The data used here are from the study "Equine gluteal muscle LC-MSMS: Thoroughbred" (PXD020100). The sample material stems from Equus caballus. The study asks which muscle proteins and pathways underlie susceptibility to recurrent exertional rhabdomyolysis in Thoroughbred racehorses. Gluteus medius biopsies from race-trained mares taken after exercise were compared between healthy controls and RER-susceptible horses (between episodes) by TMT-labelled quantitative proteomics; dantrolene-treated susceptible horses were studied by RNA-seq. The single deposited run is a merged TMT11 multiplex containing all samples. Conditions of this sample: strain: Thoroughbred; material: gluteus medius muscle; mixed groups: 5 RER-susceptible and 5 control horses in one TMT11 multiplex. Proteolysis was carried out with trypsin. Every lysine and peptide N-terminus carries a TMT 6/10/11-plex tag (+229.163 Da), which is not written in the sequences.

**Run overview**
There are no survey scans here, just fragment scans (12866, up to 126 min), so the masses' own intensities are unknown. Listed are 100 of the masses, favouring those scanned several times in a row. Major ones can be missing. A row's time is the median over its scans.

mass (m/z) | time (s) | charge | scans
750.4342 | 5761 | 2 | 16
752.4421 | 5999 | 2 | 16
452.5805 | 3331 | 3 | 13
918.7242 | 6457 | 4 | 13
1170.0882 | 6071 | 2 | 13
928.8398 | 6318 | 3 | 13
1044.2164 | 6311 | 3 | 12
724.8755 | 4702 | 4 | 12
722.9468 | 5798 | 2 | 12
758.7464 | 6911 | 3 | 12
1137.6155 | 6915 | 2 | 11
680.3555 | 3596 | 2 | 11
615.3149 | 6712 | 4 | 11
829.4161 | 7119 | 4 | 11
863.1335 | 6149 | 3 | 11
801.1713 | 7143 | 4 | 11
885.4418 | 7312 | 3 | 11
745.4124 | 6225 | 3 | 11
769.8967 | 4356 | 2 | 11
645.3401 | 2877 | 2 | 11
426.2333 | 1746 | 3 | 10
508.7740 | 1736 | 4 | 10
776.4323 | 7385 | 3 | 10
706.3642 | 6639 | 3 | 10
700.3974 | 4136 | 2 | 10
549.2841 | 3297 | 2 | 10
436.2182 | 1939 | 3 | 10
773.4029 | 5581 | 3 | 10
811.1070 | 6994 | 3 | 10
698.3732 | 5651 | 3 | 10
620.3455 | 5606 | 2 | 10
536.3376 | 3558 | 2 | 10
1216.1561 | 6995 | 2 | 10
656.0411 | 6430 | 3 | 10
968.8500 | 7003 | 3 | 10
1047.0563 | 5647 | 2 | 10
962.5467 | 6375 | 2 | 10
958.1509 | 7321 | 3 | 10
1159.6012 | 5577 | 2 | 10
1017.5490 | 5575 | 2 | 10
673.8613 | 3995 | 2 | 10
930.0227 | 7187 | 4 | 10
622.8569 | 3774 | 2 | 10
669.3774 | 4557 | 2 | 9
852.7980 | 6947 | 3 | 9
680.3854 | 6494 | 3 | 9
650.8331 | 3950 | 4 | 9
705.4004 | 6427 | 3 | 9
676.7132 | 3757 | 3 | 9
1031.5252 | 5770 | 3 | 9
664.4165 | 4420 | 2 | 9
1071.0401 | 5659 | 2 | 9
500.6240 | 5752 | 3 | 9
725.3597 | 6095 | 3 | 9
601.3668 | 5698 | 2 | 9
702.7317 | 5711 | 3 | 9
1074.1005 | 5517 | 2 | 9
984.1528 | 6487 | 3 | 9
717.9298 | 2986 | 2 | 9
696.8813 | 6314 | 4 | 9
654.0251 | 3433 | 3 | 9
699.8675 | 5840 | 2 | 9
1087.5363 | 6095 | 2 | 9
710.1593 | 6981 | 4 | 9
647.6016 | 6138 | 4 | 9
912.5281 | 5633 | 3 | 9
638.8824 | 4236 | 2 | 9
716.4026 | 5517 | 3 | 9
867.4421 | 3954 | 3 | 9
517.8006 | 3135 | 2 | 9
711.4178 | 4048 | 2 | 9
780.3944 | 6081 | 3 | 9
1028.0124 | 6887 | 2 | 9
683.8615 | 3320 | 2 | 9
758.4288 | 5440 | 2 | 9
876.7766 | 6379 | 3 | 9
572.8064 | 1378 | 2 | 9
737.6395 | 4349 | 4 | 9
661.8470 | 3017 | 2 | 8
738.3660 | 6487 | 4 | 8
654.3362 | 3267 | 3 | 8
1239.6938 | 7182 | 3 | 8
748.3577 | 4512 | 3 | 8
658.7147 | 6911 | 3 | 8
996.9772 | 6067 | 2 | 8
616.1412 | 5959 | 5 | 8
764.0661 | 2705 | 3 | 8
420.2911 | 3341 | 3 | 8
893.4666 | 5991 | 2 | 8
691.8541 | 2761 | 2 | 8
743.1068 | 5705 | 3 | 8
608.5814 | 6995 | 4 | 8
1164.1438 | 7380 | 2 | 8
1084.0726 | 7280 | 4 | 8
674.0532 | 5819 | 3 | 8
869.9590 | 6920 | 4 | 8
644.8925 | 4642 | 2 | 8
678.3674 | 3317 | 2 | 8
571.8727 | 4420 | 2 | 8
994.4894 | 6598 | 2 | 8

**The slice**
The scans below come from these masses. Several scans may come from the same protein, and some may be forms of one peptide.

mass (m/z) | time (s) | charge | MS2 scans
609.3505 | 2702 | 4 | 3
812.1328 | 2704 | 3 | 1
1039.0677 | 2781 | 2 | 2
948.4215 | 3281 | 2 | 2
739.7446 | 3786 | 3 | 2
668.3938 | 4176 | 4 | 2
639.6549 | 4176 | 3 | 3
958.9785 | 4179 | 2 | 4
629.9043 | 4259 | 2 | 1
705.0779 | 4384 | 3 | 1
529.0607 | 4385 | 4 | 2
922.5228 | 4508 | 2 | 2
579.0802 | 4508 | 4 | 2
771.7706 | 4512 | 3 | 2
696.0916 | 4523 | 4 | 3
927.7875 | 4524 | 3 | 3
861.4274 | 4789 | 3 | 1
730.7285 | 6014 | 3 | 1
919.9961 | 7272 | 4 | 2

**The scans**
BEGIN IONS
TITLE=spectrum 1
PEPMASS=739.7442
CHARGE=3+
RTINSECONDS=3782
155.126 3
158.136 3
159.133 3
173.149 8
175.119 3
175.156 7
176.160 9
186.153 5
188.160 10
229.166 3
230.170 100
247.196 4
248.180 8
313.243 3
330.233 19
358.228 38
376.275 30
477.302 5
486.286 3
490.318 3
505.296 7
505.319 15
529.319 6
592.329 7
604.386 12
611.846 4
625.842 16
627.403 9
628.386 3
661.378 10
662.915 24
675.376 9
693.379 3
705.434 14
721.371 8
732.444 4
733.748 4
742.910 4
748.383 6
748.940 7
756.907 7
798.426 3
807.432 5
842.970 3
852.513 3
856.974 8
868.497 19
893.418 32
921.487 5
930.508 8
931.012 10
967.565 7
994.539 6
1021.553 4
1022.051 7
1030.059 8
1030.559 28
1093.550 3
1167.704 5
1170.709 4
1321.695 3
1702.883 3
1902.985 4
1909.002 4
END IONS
Peptide candidates:
* QFSEGDKVYTVEK (high, 99%)
Peak annotations: 230.170 = intact tag, 330.233 = a1, 358.228 = b1, 376.275 = y1, 477.302 = a2, 505.296 = b2, 505.319 = y2, 592.329 = b3, 604.386 = y3, 625.842 = b7^2+, 662.915 = y7^2+, 675.376 = b8^2+, 693.379 = a4, 705.434 = y4, 721.371 = b4, 733.748 = parent-H2O^3+, 748.940 = y9^2+, 756.907 = b9^2+, 798.426 = b10-H2O^2+, 807.432 = b10^2+, 856.974 = b11^2+, 868.497 = y5, 893.418 = b6, 921.487 = b12^2+, 930.508 = y12^2+, 931.012 = y12^2+ iso1, 967.565 = y6

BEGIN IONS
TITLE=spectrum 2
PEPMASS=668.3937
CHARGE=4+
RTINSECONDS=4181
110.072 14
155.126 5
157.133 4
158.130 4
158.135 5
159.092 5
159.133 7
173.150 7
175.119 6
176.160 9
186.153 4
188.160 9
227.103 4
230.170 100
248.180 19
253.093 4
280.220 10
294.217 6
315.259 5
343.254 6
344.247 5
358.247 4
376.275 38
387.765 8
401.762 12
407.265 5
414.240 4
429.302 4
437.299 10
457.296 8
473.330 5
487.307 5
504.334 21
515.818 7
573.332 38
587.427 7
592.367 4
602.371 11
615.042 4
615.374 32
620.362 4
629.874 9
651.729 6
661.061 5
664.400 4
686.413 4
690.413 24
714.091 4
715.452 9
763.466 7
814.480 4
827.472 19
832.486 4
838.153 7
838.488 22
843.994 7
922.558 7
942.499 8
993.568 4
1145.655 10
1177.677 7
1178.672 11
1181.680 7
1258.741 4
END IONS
Peptide candidates:
* KQSVEDILKDHWQK (high, 99%)
Peak annotations: 110.072 = Imm-H, 159.092 = Imm-W, 230.170 = intact tag, 253.093 = internal-DH, 294.217 = b1^2+, 358.247 = b2^2+, 376.275 = y1, 401.762 = b3^2+, 414.240 = y4^2+, 487.307 = y2-NH3, 504.334 = y2, 515.818 = b5^2+, 573.332 = b6^2+, 587.427 = b1, 615.374 = b10^3+, 629.874 = b7^2+, 661.061 = b11^3+, 686.413 = b8^2+, 690.413 = y3, 763.466 = y8^2+, 827.472 = y4, 922.558 = b10^2+, 942.499 = y5, 1145.655 = b6, 1258.741 = b7

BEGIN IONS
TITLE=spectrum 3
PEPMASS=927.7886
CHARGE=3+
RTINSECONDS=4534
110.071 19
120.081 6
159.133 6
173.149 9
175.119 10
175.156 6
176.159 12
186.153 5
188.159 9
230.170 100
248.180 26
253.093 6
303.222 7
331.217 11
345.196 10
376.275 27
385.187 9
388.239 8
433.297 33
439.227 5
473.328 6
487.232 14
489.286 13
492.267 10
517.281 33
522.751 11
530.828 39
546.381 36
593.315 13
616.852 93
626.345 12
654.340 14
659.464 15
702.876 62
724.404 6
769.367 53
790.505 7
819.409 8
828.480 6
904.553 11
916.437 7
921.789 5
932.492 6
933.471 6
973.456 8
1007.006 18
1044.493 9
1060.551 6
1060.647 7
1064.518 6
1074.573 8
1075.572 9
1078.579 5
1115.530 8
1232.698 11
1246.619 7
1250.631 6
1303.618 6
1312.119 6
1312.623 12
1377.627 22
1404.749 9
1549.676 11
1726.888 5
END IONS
Peptide candidates:
* TGEHDFGAAFDGDGDRNMILGK (high, 99%)
Peak annotations: 110.071 = Imm-H, 120.081 = Imm-F, 230.170 = intact tag, 253.093 = internal-HD, 303.222 = a1, 331.217 = b1, 376.275 = y1, 385.187 = b5^2+, 388.239 = b2, 433.297 = y2, 487.232 = b7^2+, 489.286 = a3, 517.281 = b3, 522.751 = b8^2+, 530.828 = y7^2+, 546.381 = y3, 616.852 = y9^2+, 626.345 = a4, 654.340 = b4, 659.464 = y4, 702.876 = y11^2+, 769.367 = b5, 790.505 = y5, 904.553 = y6, 916.437 = b6, 921.789 = parent-H2O^3+, 933.471 = y16^2+, 973.456 = b7, 1007.006 = y17^2+, 1044.493 = b8, 1060.647 = y7, 1064.518 = y18^2+, 1115.530 = b9, 1232.698 = y9, 1377.627 = b11, 1404.749 = y11, 1549.676 = b13

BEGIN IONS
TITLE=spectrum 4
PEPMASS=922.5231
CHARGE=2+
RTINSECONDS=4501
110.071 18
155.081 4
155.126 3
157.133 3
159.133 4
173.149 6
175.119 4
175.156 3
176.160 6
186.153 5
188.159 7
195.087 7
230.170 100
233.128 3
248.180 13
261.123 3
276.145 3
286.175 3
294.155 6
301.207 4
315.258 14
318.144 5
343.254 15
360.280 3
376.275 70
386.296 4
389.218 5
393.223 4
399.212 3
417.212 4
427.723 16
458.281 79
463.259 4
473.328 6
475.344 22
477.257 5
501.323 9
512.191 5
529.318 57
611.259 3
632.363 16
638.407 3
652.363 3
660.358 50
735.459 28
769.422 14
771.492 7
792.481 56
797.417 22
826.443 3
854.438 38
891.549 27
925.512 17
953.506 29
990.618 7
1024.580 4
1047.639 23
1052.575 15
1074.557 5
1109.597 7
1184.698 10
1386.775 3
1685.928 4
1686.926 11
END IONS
Peptide candidates:
* IDAMHGVVGPYVK (high, 99%)
Peak annotations: 110.071 = Imm-H, 155.081 = internal-GP, 195.087 = internal-HG, 230.170 = intact tag, 233.128 = internal-PY-CO, 261.123 = internal-PY, 294.155 = internal-HGV, 315.258 = a1, 318.144 = internal-GPY, 343.254 = b1, 376.275 = y1, 393.223 = internal-HGVV, 417.212 = internal-VGPY, 427.723 = b6^2+, 458.281 = b2, 475.344 = y2, 477.257 = b7^2+, 501.323 = a3, 529.318 = b3, 632.363 = a4, 638.407 = y3, 660.358 = b4, 735.459 = y4, 769.422 = a5, 792.481 = y5, 797.417 = b5, 826.443 = a6, 854.438 = b6, 891.549 = y6, 925.512 = a7, 953.506 = b7, 990.618 = y7, 1024.580 = a8, 1047.639 = y8, 1052.575 = b8, 1109.597 = b9, 1184.698 = y9, 1386.775 = y11

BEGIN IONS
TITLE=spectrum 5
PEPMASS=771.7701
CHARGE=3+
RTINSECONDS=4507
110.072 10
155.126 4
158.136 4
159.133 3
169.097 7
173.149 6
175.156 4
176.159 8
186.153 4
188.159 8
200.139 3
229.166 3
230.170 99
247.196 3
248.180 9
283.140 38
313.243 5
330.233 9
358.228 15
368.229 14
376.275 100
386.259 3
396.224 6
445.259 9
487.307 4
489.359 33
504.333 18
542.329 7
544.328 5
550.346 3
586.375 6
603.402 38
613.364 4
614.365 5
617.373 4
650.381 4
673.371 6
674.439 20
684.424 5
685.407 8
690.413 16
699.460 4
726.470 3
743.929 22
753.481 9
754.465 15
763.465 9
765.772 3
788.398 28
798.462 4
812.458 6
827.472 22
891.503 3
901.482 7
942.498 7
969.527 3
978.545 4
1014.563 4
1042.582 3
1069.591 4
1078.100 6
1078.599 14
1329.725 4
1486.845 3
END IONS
Compared with scan 2, this peptide measures about 357.26 Da lighter. Recurring here: scan 2's y1, y2, y3, y4, y5 and y8^2+. Moved by the same mass, divided by the ion's charge: scan 2's b6 to 788.398 (b5 here), b7 to 901.482 (b6 here), b10^2+ to 743.929 (b9^2+ here).
Peptide candidates:
* QSVEDILKDHWQK (high, 99%)
Peak annotations: 110.072 = Imm-H, 230.170 = intact tag, 330.233 = a1, 358.228 = b1, 376.275 = y1, 445.259 = b2, 487.307 = y2-NH3, 504.333 = y2, 544.328 = b3, 586.375 = internal-LKD, 650.381 = y6^2+, 673.371 = b4, 690.413 = y3, 699.460 = internal-DILK, 743.929 = b9^2+, 754.465 = y8-H2O^2+, 763.465 = y8^2+, 765.772 = parent-H2O^3+, 788.398 = b5, 812.458 = b10^2+, 827.472 = y4, 901.482 = b6, 942.498 = y5, 969.527 = b12^2+, 978.545 = y12^2+, 1014.563 = b7, 1486.845 = b9

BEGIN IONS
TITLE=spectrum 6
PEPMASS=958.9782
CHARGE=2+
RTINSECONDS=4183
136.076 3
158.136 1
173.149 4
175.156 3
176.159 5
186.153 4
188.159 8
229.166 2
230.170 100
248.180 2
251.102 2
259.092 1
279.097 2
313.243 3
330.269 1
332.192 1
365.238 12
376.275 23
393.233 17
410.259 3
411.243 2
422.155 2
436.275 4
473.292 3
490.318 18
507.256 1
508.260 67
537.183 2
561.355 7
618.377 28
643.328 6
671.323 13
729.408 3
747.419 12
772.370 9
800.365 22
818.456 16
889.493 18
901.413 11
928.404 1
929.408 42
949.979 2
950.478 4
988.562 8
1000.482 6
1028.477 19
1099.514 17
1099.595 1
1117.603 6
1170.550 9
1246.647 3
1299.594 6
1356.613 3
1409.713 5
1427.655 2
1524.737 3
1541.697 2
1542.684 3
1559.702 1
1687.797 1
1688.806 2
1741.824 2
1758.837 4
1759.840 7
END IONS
Peptide candidates:
* YDYEEVAAEGANK (high, 99%)
Peak annotations: 136.076 = Imm-Y, 230.170 = intact tag, 251.102 = internal-DY-CO, 259.092 = internal-EE, 279.097 = internal-DY, 365.238 = a1, 376.275 = y1, 393.233 = b1, 422.155 = internal-YEE, 473.292 = y2-NH3, 490.318 = y2, 508.260 = b2, 537.183 = internal-DYEE, 561.355 = y3, 618.377 = y4, 643.328 = a3, 671.323 = b3, 729.408 = y5-H2O, 747.419 = y5, 772.370 = a4, 800.365 = b4, 818.456 = y6, 889.493 = y7, 901.413 = a5, 929.408 = b5, 949.979 = parent-H2O^2+, 950.478 = parent-NH3^2+, 988.562 = y8, 1000.482 = a6, 1028.477 = b6, 1099.514 = b7, 1099.595 = y9-H2O, 1117.603 = y9, 1170.550 = b8, 1246.647 = y10, 1299.594 = b9, 1356.613 = b10, 1409.713 = y11, 1427.655 = b11, 1524.737 = y12, 1541.697 = b12

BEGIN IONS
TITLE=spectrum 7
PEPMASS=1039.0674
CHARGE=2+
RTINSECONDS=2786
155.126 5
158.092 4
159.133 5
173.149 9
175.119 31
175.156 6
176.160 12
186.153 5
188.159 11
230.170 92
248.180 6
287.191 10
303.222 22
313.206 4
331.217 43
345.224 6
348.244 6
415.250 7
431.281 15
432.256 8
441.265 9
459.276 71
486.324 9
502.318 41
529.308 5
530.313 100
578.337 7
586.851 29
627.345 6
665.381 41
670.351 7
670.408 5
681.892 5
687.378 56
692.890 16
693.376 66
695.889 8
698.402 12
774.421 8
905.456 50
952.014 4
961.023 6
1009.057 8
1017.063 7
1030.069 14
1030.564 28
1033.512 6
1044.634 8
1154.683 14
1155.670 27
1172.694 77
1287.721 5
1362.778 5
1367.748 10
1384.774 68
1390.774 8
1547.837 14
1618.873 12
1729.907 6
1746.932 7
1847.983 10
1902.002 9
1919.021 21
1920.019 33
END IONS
Peptide candidates:
* TQAYPDQKPGTSGLR (high, 99%)
Peak annotations: 158.092 = y1-NH3, 175.119 = y1, 230.170 = intact tag, 303.222 = a1, 331.217 = b1, 345.224 = y3, 431.281 = a2, 432.256 = y4, 441.265 = b2-H2O, 459.276 = b2, 486.324 = internal-QK, 502.318 = a3, 530.313 = b3, 578.337 = y9-NH3^2+, 586.851 = y9^2+, 665.381 = a4, 670.351 = y7-NH3, 687.378 = y7, 692.890 = y11^2+, 693.376 = b4, 695.889 = b8^2+, 698.402 = internal-PDQK, 774.421 = y12^2+, 905.456 = b6, 952.014 = b14^2+, 1030.069 = parent-H2O^2+, 1030.564 = parent-NH3^2+, 1033.512 = b7, 1044.634 = y8, 1154.683 = y9-H2O, 1155.670 = y9-NH3, 1172.694 = y9, 1287.721 = y10, 1362.778 = a8, 1367.748 = y11-NH3, 1384.774 = y11, 1390.774 = b8, 1547.837 = y12, 1618.873 = y13, 1729.907 = y14-NH3, 1746.932 = y14

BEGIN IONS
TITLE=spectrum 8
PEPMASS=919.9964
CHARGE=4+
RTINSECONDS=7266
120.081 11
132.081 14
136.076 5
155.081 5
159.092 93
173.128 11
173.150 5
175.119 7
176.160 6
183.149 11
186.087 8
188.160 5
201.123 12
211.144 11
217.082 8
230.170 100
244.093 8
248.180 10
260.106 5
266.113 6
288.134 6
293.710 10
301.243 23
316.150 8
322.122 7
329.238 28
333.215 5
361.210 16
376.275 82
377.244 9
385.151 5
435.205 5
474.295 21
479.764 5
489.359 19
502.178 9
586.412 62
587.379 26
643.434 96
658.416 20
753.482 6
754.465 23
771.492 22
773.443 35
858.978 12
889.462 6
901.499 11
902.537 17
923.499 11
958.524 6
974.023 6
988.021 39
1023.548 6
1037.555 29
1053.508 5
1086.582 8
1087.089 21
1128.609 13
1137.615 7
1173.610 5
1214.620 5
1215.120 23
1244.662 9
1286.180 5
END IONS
Peptide candidates:
* MLLADQGQSWKEEVVTVDTWMQGPLK (high, 99%)
Peak annotations: 155.081 = internal-GP, 159.092 = Imm-W, 173.128 = internal-VT-CO, 183.149 = internal-PL-CO, 186.087 = internal-QG, 201.123 = internal-VT, 211.144 = internal-PL, 217.082 = internal-DT, 230.170 = intact tag, 244.093 = internal-DQ, 260.106 = internal-MQ, 288.134 = internal-TW, 293.710 = y3^2+, 316.150 = internal-TVD, 333.215 = a1, 361.210 = b1, 376.275 = y1, 474.295 = b2, 489.359 = y2, 586.412 = y3, 587.379 = b3, 643.434 = y4, 658.416 = b4, 754.465 = y5-NH3, 771.492 = y5, 773.443 = b5, 858.978 = b11^2+, 901.499 = b6, 902.537 = y6, 923.499 = b12^2+, 958.524 = b7, 988.021 = b13^2+, 1037.555 = b14^2+, 1086.582 = b8, 1087.089 = b15^2+, 1128.609 = b16-H2O^2+, 1137.615 = b16^2+, 1173.610 = b9, 1244.662 = b18^2+, 1286.180 = b19-H2O^2+

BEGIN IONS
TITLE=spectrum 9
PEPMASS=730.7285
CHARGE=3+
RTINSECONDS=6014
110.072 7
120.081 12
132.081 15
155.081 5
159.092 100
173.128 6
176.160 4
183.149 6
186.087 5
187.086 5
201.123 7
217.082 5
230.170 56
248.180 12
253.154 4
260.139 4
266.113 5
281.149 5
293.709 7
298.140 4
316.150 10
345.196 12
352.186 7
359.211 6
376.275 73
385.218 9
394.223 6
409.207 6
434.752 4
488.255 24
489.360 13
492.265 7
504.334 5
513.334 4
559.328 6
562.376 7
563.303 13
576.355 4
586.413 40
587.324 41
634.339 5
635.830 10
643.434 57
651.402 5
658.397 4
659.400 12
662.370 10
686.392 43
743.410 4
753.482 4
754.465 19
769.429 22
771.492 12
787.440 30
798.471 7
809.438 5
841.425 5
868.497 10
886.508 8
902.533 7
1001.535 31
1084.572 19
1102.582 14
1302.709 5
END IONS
Compared with scan 8, the neutral mass is about 1486.79 Da lighter. Shared peaks include scan 8's y1, y2, y3, y3^2+, y4, y5 and y6.
Peptide candidates:
* EEVVTVDTWMQGPLK (high, 99%)
Peak annotations: 155.081 = internal-GP, 159.092 = Imm-W, 173.128 = internal-VT-CO, 186.087 = internal-QG, 201.123 = internal-VT, 217.082 = internal-DT, 230.170 = intact tag, 293.709 = y3^2+, 298.140 = internal-TVD-H2O, 316.150 = internal-TVD, 359.211 = b1, 376.275 = y1, 488.255 = b2, 489.360 = y2, 559.328 = a3, 586.413 = y3, 587.324 = b3, 643.434 = y4, 658.397 = a4, 686.392 = b4, 754.465 = y5-NH3, 769.429 = b5-H2O, 771.492 = y5, 787.440 = b5, 868.497 = b6-H2O, 886.508 = b6, 902.533 = y6, 1001.535 = b7, 1084.572 = b8-H2O, 1102.582 = b8

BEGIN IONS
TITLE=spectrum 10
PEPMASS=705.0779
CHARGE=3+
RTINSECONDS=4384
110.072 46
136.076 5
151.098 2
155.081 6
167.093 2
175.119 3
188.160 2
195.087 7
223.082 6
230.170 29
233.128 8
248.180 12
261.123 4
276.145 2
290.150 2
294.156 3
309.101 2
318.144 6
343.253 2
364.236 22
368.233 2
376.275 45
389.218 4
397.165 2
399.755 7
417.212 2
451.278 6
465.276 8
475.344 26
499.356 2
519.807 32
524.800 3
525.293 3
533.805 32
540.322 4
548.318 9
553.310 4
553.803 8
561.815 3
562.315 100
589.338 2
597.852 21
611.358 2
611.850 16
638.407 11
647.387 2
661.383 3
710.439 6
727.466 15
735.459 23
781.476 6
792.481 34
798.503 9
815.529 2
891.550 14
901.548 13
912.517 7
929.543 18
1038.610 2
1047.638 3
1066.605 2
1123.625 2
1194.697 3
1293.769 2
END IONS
Against scan 4, this peptide measures about 269.18 Da heavier. The peaks in common include scan 4's b1, y1, y2, y3, y4, y5, y6 and y8. Moved by the same mass: that scan's b2 to 727.466 (b4 here), b3 to 798.503 (b5 here), b4 to 929.543 (b6 here), b5 to 1066.605 (b7 here), b6 to 1123.625 (b8 here).
Peptide candidates:
* IRIDAMHGVVGPYVK (high, 99%)
Peak annotations: 110.072 = Imm-H, 136.076 = Imm-Y, 155.081 = internal-GP, 167.093 = internal-HG-CO, 195.087 = internal-HG, 230.170 = intact tag, 233.128 = internal-PY-CO, 261.123 = internal-PY, 294.156 = internal-HGV, 318.144 = internal-GPY, 343.253 = b1, 364.236 = b4^2+, 368.233 = y4^2+, 376.275 = y1, 397.165 = internal-AMHG, 399.755 = b5^2+, 417.212 = internal-VGPY, 465.276 = b6^2+, 475.344 = y2, 499.356 = b2, 524.800 = b7-H2O^2+, 525.293 = b7-NH3^2+, 533.805 = b7^2+, 553.310 = b8-H2O^2+, 553.803 = b8-NH3^2+, 562.315 = b8^2+, 611.850 = b9^2+, 638.407 = y3, 661.383 = b10^2+, 710.439 = b4-NH3, 727.466 = b4, 735.459 = y4, 781.476 = b5-NH3, 792.481 = y5, 798.503 = b5, 891.550 = y6, 901.548 = a6, 912.517 = b6-NH3, 929.543 = b6, 1038.610 = a7, 1047.638 = y8, 1066.605 = b7, 1123.625 = b8

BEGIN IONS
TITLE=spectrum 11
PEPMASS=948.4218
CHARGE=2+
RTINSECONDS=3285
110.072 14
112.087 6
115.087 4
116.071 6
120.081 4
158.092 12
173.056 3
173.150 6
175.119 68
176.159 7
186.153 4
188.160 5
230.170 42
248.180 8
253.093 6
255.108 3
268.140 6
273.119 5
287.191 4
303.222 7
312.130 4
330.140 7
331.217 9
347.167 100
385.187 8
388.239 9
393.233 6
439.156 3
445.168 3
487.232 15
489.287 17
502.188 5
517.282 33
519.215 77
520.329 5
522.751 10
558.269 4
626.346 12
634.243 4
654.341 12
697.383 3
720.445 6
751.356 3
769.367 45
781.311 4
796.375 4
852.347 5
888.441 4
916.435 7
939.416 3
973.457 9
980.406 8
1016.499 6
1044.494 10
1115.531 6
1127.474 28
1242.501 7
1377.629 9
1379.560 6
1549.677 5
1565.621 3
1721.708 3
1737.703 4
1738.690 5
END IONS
Relative to scan 3, the neutral mass is about 885.51 Da lighter. Shared peaks include that scan's b5, b6, b7, b8, b8^2+, b9, b11 and b13.
Peptide candidates:
* TGEHDFGAAFDGDGDR (high, 99%)
Peak annotations: 110.072 = Imm-H, 112.087 = Imm-R-NH3, 120.081 = Imm-F, 158.092 = y1-NH3, 173.056 = internal-DG, 175.119 = y1, 230.170 = intact tag, 253.093 = internal-HD, 273.119 = y2-NH3, 303.222 = a1, 330.140 = y3-NH3, 331.217 = b1, 347.167 = y3, 388.239 = b2, 439.156 = internal-GEHD, 445.168 = y4-NH3, 489.287 = a3, 502.188 = y5-NH3, 517.282 = b3, 519.215 = y5, 522.751 = b8^2+, 558.269 = b9^2+, 626.346 = a4, 634.243 = y6, 654.341 = b4, 751.356 = b5-H2O, 769.367 = b5, 781.311 = y7, 852.347 = y8, 888.441 = a6, 916.435 = b6, 939.416 = parent-H2O^2+, 973.457 = b7, 980.406 = y10, 1016.499 = a8, 1044.494 = b8, 1115.531 = b9, 1127.474 = y11, 1242.501 = y12, 1377.629 = b11, 1379.560 = y13, 1549.677 = b13, 1565.621 = y15, 1721.708 = b15

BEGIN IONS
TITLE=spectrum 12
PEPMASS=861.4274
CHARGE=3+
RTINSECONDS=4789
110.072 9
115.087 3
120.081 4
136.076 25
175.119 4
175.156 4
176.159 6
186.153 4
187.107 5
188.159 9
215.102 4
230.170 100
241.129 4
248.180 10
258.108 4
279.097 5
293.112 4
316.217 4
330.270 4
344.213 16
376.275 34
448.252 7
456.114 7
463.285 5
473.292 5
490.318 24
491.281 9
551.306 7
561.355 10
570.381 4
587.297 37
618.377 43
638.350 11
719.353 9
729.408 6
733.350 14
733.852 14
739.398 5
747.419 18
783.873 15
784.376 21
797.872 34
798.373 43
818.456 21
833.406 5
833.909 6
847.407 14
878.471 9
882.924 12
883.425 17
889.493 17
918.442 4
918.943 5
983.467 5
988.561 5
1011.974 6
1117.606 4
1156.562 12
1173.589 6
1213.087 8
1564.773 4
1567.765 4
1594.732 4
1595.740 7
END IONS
Compared with scan 6, the neutral mass is about 665.32 Da heavier. The peaks in common include scan 6's y2, y3, y4, y5, y6, y7, y8 and y9. Shifted by that mass: that scan's b2 to 1173.589 (b7 here), b5 to 1594.732 (b10 here).
Peptide candidates:
* NFFTRYDYEEVAAEGANK (high, 99%)
Peak annotations: 120.081 = Imm-F, 136.076 = Imm-Y, 230.170 = intact tag, 258.108 = internal-AEG, 279.097 = internal-YD, 293.112 = internal-YE, 316.217 = a1, 344.213 = b1, 376.275 = y1, 448.252 = b5^2+, 463.285 = a2, 473.292 = y2-NH3, 490.318 = y2, 491.281 = b2, 561.355 = y3, 587.297 = b7^2+, 618.377 = y4, 638.350 = b3, 729.408 = y5-H2O, 733.350 = b9^2+, 733.852 = b9^2+ iso1, 739.398 = b4, 747.419 = y5, 797.872 = b10^2+, 798.373 = b10^2+ iso1, 818.456 = y6, 847.407 = b11^2+, 878.471 = b5-NH3, 882.924 = b12^2+, 883.425 = b12^2+ iso1, 889.493 = y7, 918.442 = b13^2+, 918.943 = b13^2+ iso1, 988.561 = y8, 1117.606 = y9, 1156.562 = b7-NH3, 1173.589 = b7, 1594.732 = b10

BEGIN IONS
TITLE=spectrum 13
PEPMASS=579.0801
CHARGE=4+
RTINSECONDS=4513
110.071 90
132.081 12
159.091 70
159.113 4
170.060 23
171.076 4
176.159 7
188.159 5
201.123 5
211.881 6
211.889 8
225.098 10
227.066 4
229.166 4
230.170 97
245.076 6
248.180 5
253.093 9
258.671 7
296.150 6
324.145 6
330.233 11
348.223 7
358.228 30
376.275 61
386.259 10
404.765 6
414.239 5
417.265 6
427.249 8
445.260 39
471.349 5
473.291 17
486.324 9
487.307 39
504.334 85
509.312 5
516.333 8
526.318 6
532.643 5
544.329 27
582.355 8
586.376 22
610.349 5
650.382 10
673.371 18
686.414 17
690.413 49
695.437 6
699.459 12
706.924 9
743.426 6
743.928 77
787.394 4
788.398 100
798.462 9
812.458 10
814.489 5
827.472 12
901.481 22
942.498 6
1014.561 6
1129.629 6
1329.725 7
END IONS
Same neutral mass as scan 5, at another charge and at about the same time. Recurring here: that scan's b9^2+, b10^2+, y1, y2, y3, y4, y5 and y6^2+.
Peptide candidates:
* QSVEDILKDHWQK (high, 99%)
Peak annotations: 110.071 = Imm-H, 159.091 = Imm-W, 225.098 = internal-DH-CO, 227.066 = internal-ED-H2O, 230.170 = intact tag, 245.076 = internal-ED, 253.093 = internal-DH, 296.150 = internal-HW-CO, 324.145 = internal-HW, 330.233 = a1, 358.228 = b1, 376.275 = y1, 414.239 = y4^2+, 417.265 = a2, 427.249 = b2-H2O, 445.260 = b2, 471.349 = internal-LK, 473.291 = internal-KD, 486.324 = y2-H2O, 487.307 = y2-NH3, 504.334 = y2, 509.312 = y8^3+, 516.333 = a3, 526.318 = b3-H2O, 544.329 = b3, 586.376 = internal-LKD, 610.349 = internal-KDH, 650.382 = y6^2+, 673.371 = b4, 686.414 = b8^2+, 690.413 = y3, 699.459 = internal-DILK, 706.924 = y7^2+, 743.928 = b9^2+, 788.398 = b5, 812.458 = b10^2+, 827.472 = y4, 901.481 = b6, 942.498 = y5, 1014.561 = b7

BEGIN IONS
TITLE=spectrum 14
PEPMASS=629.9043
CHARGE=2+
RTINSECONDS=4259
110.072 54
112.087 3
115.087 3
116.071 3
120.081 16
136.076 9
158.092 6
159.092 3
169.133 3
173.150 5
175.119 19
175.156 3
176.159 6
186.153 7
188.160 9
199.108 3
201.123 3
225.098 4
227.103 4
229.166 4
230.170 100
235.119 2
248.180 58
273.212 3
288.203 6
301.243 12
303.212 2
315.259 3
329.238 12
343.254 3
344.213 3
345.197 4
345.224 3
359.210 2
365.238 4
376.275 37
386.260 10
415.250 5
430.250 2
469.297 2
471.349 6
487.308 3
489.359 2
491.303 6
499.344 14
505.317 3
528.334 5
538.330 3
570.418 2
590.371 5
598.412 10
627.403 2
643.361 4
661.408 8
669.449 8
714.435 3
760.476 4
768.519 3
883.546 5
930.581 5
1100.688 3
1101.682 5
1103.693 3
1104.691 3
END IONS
Peptide candidates:
* VGLVAVDK (high, 99%)
Peak annotations: 230.170 = intact tag, 301.243 = a1, 329.238 = b1, 376.275 = y1, 386.260 = b2, 471.349 = a3, 491.303 = y2, 499.344 = b3, 570.418 = a4, 590.371 = y3, 598.412 = b4, 661.408 = y4, 669.449 = b5, 760.476 = y5, 768.519 = b6, 883.546 = b7, 930.581 = y7

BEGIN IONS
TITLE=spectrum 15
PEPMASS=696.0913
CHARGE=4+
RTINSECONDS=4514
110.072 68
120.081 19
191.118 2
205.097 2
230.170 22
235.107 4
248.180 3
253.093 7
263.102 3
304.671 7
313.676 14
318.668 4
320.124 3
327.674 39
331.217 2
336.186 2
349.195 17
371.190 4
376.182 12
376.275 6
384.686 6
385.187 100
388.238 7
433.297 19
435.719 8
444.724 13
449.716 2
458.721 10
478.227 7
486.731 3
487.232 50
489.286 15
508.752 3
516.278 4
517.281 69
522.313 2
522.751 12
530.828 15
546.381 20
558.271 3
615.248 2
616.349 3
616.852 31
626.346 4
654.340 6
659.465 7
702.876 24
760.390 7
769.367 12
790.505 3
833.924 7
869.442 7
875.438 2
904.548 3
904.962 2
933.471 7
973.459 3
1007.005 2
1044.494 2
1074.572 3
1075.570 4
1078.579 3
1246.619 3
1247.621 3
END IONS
The same neutral mass as scan 3, in a different charge state and at about the same time. The peaks in common include scan 3's y4, y5, y6, y7^2+, y9^2+, y11^2+, y16^2+ and y17^2+.
Peptide candidates:
* TGEHDFGAAFDGDGDRNMILGK (high, 99%)
Peak annotations: 110.072 = Imm-H, 120.081 = Imm-F, 205.097 = internal-FG, 230.170 = intact tag, 235.107 = internal-DF-CO, 253.093 = internal-HD, 263.102 = internal-DF, 318.668 = b4-H2O^2+, 320.124 = internal-DFG, 327.674 = b4^2+, 331.217 = b1, 376.182 = b5-H2O^2+, 376.275 = y1, 385.187 = b5^2+, 388.238 = b2, 433.297 = y2, 449.716 = b6-H2O^2+, 458.721 = b6^2+, 478.227 = b7-H2O^2+, 487.232 = b7^2+, 489.286 = a3, 517.281 = b3, 522.313 = y7-NH3^2+, 522.751 = b8^2+, 530.828 = y7^2+, 546.381 = y3, 558.271 = b9^2+, 616.852 = y9^2+, 626.346 = a4, 654.340 = b4, 659.465 = y4, 702.876 = y11^2+, 760.390 = y12^2+, 769.367 = b5, 790.505 = y5, 833.924 = y13^2+, 869.442 = y14^2+, 904.548 = y6, 904.962 = y15^2+, 933.471 = y16^2+, 973.459 = b7, 1007.005 = y17^2+, 1044.494 = b8

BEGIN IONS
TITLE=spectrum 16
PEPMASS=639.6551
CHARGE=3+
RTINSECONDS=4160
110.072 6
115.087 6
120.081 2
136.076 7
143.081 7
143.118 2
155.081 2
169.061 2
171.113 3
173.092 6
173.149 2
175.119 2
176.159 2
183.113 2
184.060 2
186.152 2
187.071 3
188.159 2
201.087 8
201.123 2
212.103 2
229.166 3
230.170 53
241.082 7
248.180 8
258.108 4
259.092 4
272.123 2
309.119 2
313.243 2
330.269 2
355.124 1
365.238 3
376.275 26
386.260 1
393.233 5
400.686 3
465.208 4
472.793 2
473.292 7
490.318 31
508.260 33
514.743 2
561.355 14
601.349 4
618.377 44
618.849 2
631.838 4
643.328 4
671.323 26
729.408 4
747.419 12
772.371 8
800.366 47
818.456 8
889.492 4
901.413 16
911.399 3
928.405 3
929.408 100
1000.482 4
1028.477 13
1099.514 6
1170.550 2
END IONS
Same neutral mass as scan 6, in a different charge state and at about the same time. Recurring here: scan 6's b8, y1, y2, y3, y4, y5, y6 and y7.
Peptide candidates:
* YDYEEVAAEGANK (high, 99%)
Peak annotations: 115.087 = internal-AA-CO, 136.076 = Imm-Y, 143.081 = internal-AA, 143.118 = internal-VA-CO, 169.061 = internal-EG-H2O, 171.113 = internal-VA, 173.092 = internal-AE-CO, 187.071 = internal-EG, 201.087 = internal-AE, 230.170 = intact tag, 241.082 = internal-EE-H2O, 258.108 = internal-AEG, 259.092 = internal-EE, 272.123 = internal-AAE, 365.238 = a1, 376.275 = y1, 393.233 = b1, 473.292 = y2-NH3, 490.318 = y2, 508.260 = b2, 561.355 = y3, 601.349 = y4-NH3, 618.377 = y4, 643.328 = a3, 671.323 = b3, 729.408 = y5-H2O, 747.419 = y5, 772.371 = a4, 800.366 = b4, 818.456 = y6, 889.492 = y7, 901.413 = a5, 911.399 = b5-H2O, 929.408 = b5, 1000.482 = a6, 1028.477 = b6, 1099.514 = b7, 1170.550 = b8

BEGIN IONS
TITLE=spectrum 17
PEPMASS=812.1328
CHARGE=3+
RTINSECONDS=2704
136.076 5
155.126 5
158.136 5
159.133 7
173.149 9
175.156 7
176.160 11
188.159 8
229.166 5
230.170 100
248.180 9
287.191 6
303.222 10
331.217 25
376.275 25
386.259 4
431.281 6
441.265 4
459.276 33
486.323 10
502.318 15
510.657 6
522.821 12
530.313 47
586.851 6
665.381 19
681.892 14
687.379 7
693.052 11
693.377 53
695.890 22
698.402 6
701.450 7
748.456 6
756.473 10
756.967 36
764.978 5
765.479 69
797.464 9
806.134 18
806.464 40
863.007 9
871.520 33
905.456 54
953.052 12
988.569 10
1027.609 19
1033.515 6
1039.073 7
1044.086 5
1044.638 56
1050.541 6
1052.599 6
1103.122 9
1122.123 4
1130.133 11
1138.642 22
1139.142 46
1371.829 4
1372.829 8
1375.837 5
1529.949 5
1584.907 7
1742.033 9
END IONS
Against scan 7, the neutral mass is about 357.26 Da heavier. Recurring here: scan 7's b1, b2, b3, b4, b6, b7 and b8^2+. Moved by the same mass, divided by the ion's charge: that scan's y7 to 1044.638 (y8 here), y9 to 1529.949 (y10 here), y9^2+ to 765.479 (y10^2+ here), y11 to 1742.033 (y12 here), y11^2+ to 871.520 (y12^2+ here).
Peptide candidates:
* TQAYPDQKPGTSGLRK (high, 99%)
Peak annotations: 136.076 = Imm-Y, 230.170 = intact tag, 303.222 = a1, 331.217 = b1, 376.275 = y1, 386.259 = y5-H2O^2+, 431.281 = a2, 441.265 = b2-H2O, 459.276 = b2, 486.323 = internal-QK, 502.318 = a3, 522.821 = y8^2+, 530.313 = b3, 665.381 = a4, 687.379 = b8-NH3^2+, 693.377 = b4, 695.890 = b8^2+, 698.402 = internal-PDQK, 701.450 = y9^2+, 756.473 = y10-H2O^2+, 756.967 = y10-NH3^2+, 765.479 = y10^2+, 806.134 = parent-H2O^3+, 806.464 = parent-NH3^3+, 863.007 = y12-NH3^2+, 871.520 = y12^2+, 905.456 = b6, 953.052 = y13^2+, 988.569 = y14^2+, 1027.609 = y8-NH3, 1033.515 = b7, 1044.086 = y15-NH3^2+, 1044.638 = y8, 1052.599 = y15^2+, 1529.949 = y10, 1742.033 = y12

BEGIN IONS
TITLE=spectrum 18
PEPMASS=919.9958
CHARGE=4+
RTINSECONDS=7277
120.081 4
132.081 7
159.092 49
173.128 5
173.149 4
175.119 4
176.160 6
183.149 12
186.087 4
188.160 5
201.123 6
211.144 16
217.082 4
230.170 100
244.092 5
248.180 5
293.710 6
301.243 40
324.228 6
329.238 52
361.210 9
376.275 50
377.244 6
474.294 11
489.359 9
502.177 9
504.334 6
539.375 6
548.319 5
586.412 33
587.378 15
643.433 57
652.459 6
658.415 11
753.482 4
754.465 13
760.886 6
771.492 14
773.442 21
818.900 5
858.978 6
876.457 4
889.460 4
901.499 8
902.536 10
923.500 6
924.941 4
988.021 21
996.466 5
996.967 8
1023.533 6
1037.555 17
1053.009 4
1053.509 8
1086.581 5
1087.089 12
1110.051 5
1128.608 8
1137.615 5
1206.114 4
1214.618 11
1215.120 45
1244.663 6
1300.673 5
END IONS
Same precursor as scan 8 and at about the same time. Recurring here: that scan's b18^2+, y1, y2, y3, y3^2+, y4, y5 and y6.
Peptide candidates:
* MLLADQGQSWKEEVVTVDTWMQGPLK (high, 99%)
Peak annotations: 159.092 = Imm-W, 173.128 = internal-VT-CO, 183.149 = internal-PL-CO, 186.087 = internal-QG, 201.123 = internal-VT, 211.144 = internal-PL, 217.082 = internal-DT, 230.170 = intact tag, 244.092 = internal-DQ, 293.710 = y3^2+, 361.210 = b1, 376.275 = y1, 474.294 = b2, 489.359 = y2, 586.412 = y3, 587.378 = b3, 643.433 = y4, 658.415 = b4, 754.465 = y5-NH3, 771.492 = y5, 773.442 = b5, 858.978 = b11^2+, 901.499 = b6, 902.536 = y6, 923.500 = b12^2+, 988.021 = b13^2+, 1037.555 = b14^2+, 1086.581 = b8, 1087.089 = b15^2+, 1128.608 = b16-H2O^2+, 1137.615 = b16^2+, 1244.663 = b18^2+

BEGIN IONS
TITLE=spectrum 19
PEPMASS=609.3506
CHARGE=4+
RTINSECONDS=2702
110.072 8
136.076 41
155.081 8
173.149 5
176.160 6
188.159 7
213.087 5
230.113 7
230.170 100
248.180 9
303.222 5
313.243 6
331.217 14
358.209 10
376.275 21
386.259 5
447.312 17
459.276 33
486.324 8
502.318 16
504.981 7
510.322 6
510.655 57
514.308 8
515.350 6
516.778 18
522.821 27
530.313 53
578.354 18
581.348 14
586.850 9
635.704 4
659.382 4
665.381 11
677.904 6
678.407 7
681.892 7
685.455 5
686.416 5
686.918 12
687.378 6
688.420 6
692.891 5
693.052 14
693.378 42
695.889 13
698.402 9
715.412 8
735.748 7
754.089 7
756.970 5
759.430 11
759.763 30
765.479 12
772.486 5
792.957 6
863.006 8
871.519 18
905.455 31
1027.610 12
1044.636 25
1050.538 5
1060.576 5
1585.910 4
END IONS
The same neutral mass as scan 17, in a different charge state and at about the same time. Recurring here: that scan's b4, b6, b8^2+, y1, y8, y8^2+, y10^2+ and y12^2+.
Peptide candidates:
* TQAYPDQKPGTSGLRK (fairly high, 90%)
Peak annotations: 136.076 = Imm-Y, 155.081 = internal-PG, 213.087 = internal-PD, 230.170 = intact tag, 303.222 = a1, 331.217 = b1, 376.275 = y1, 386.259 = y5-H2O^2+, 459.276 = b2, 486.324 = internal-QK, 502.318 = a3, 510.655 = y10^3+, 514.308 = y8-NH3^2+, 515.350 = y2-NH3, 522.821 = y8^2+, 530.313 = b3, 581.348 = y12^3+, 635.704 = y13^3+, 659.382 = y14^3+, 665.381 = a4, 685.455 = y4-NH3, 687.378 = b8-NH3^2+, 693.378 = b4, 695.889 = b8^2+, 698.402 = internal-PDQK, 756.970 = y10-NH3^2+, 765.479 = y10^2+, 772.486 = y5-NH3, 863.006 = y12-NH3^2+, 871.519 = y12^2+, 905.455 = b6, 1027.610 = y8-NH3, 1044.636 = y8

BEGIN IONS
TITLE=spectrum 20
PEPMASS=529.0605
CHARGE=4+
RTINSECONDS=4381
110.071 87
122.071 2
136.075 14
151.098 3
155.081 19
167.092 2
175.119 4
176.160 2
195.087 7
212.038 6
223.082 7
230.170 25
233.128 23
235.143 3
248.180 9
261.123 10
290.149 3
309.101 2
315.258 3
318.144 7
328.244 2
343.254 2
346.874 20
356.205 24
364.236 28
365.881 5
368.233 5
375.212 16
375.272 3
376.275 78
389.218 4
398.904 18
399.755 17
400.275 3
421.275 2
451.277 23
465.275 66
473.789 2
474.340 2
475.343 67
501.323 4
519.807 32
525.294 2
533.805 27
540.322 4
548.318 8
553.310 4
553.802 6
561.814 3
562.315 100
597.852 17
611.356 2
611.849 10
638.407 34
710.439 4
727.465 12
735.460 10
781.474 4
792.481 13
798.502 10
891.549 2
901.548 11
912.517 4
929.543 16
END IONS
The same neutral mass as scan 10, at another charge and at about the same time. The peaks in common include that scan's b9^2+, y1, y2, y3, y4, y4^2+, y5 and y6.
Peptide candidates:
* IRIDAMHGVVGPYVK (high, 99%)
Peak annotations: 110.071 = Imm-H, 136.075 = Imm-Y, 155.081 = internal-GP, 167.092 = internal-HG-CO, 195.087 = internal-HG, 230.170 = intact tag, 233.128 = internal-PY-CO, 261.123 = internal-PY, 315.258 = a1, 318.144 = internal-GPY, 343.254 = b1, 356.205 = b7^3+, 364.236 = b4^2+, 368.233 = y4^2+, 375.212 = b8^3+, 376.275 = y1, 399.755 = b5^2+, 465.275 = b6^2+, 475.343 = y2, 525.294 = b7-NH3^2+, 533.805 = b7^2+, 553.310 = b8-H2O^2+, 553.802 = b8-NH3^2+, 562.315 = b8^2+, 611.849 = b9^2+, 638.407 = y3, 710.439 = b4-NH3, 727.465 = b4, 735.460 = y4, 781.474 = b5-NH3, 792.481 = y5, 798.502 = b5, 891.549 = y6, 901.548 = a6, 912.517 = b6-NH3, 929.543 = b6

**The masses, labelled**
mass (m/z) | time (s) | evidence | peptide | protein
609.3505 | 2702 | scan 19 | TQAYPDQKPGTSGLRK | PGM1
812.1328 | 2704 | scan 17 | TQAYPDQKPGTSGLRK | PGM1
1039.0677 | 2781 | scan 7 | TQAYPDQKPGTSGLR | PGM1
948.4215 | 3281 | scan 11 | TGEHDFGAAFDGDGDR | PGM1
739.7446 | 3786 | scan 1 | QFSEGDKVYTVEK | PGM1
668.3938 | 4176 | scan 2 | KQSVEDILKDHWQK | PGM1
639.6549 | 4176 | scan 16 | YDYEEVAAEGANK | PGM1
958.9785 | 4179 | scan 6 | YDYEEVAAEGANK | PGM1
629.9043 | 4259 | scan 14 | VGLVAVDK | Complement C3 (A0A9L0RG95)
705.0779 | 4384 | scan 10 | IRIDAMHGVVGPYVK | PGM1
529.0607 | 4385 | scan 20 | IRIDAMHGVVGPYVK | PGM1
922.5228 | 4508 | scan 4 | IDAMHGVVGPYVK | PGM1
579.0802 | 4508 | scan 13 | QSVEDILKDHWQK | PGM1
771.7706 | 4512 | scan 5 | QSVEDILKDHWQK | PGM1
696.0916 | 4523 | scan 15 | TGEHDFGAAFDGDGDRNMILGK | PGM1
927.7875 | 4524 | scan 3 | TGEHDFGAAFDGDGDRNMILGK | PGM1
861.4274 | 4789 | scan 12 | NFFTRYDYEEVAAEGANK | PGM1
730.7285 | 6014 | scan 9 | EEVVTVDTWMQGPLK | Glutathione S-transferase (F6VSN2)
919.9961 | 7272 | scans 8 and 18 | MLLADQGQSWKEEVVTVDTWMQGPLK | Glutathione S-transferase (F6VSN2)

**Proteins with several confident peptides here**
- Scans 1, 2, 3, 4, 5, 6, 7, 10, 11, 12, 13, 15, 16, 17, 19 and 20: 11 peptides of Phosphoglucomutase-1 (PGM1, F6X8Q2). These scans cover residues 9-24, 220-234, 278-299, 406-419, 423-440 and 458-470 of its 592 residues.
- Scans 8, 9 and 18: 2 peptides of Glutathione S-transferase (LOC100053249, F6VSN2). These scans cover residues 30-55 of its 220 residues.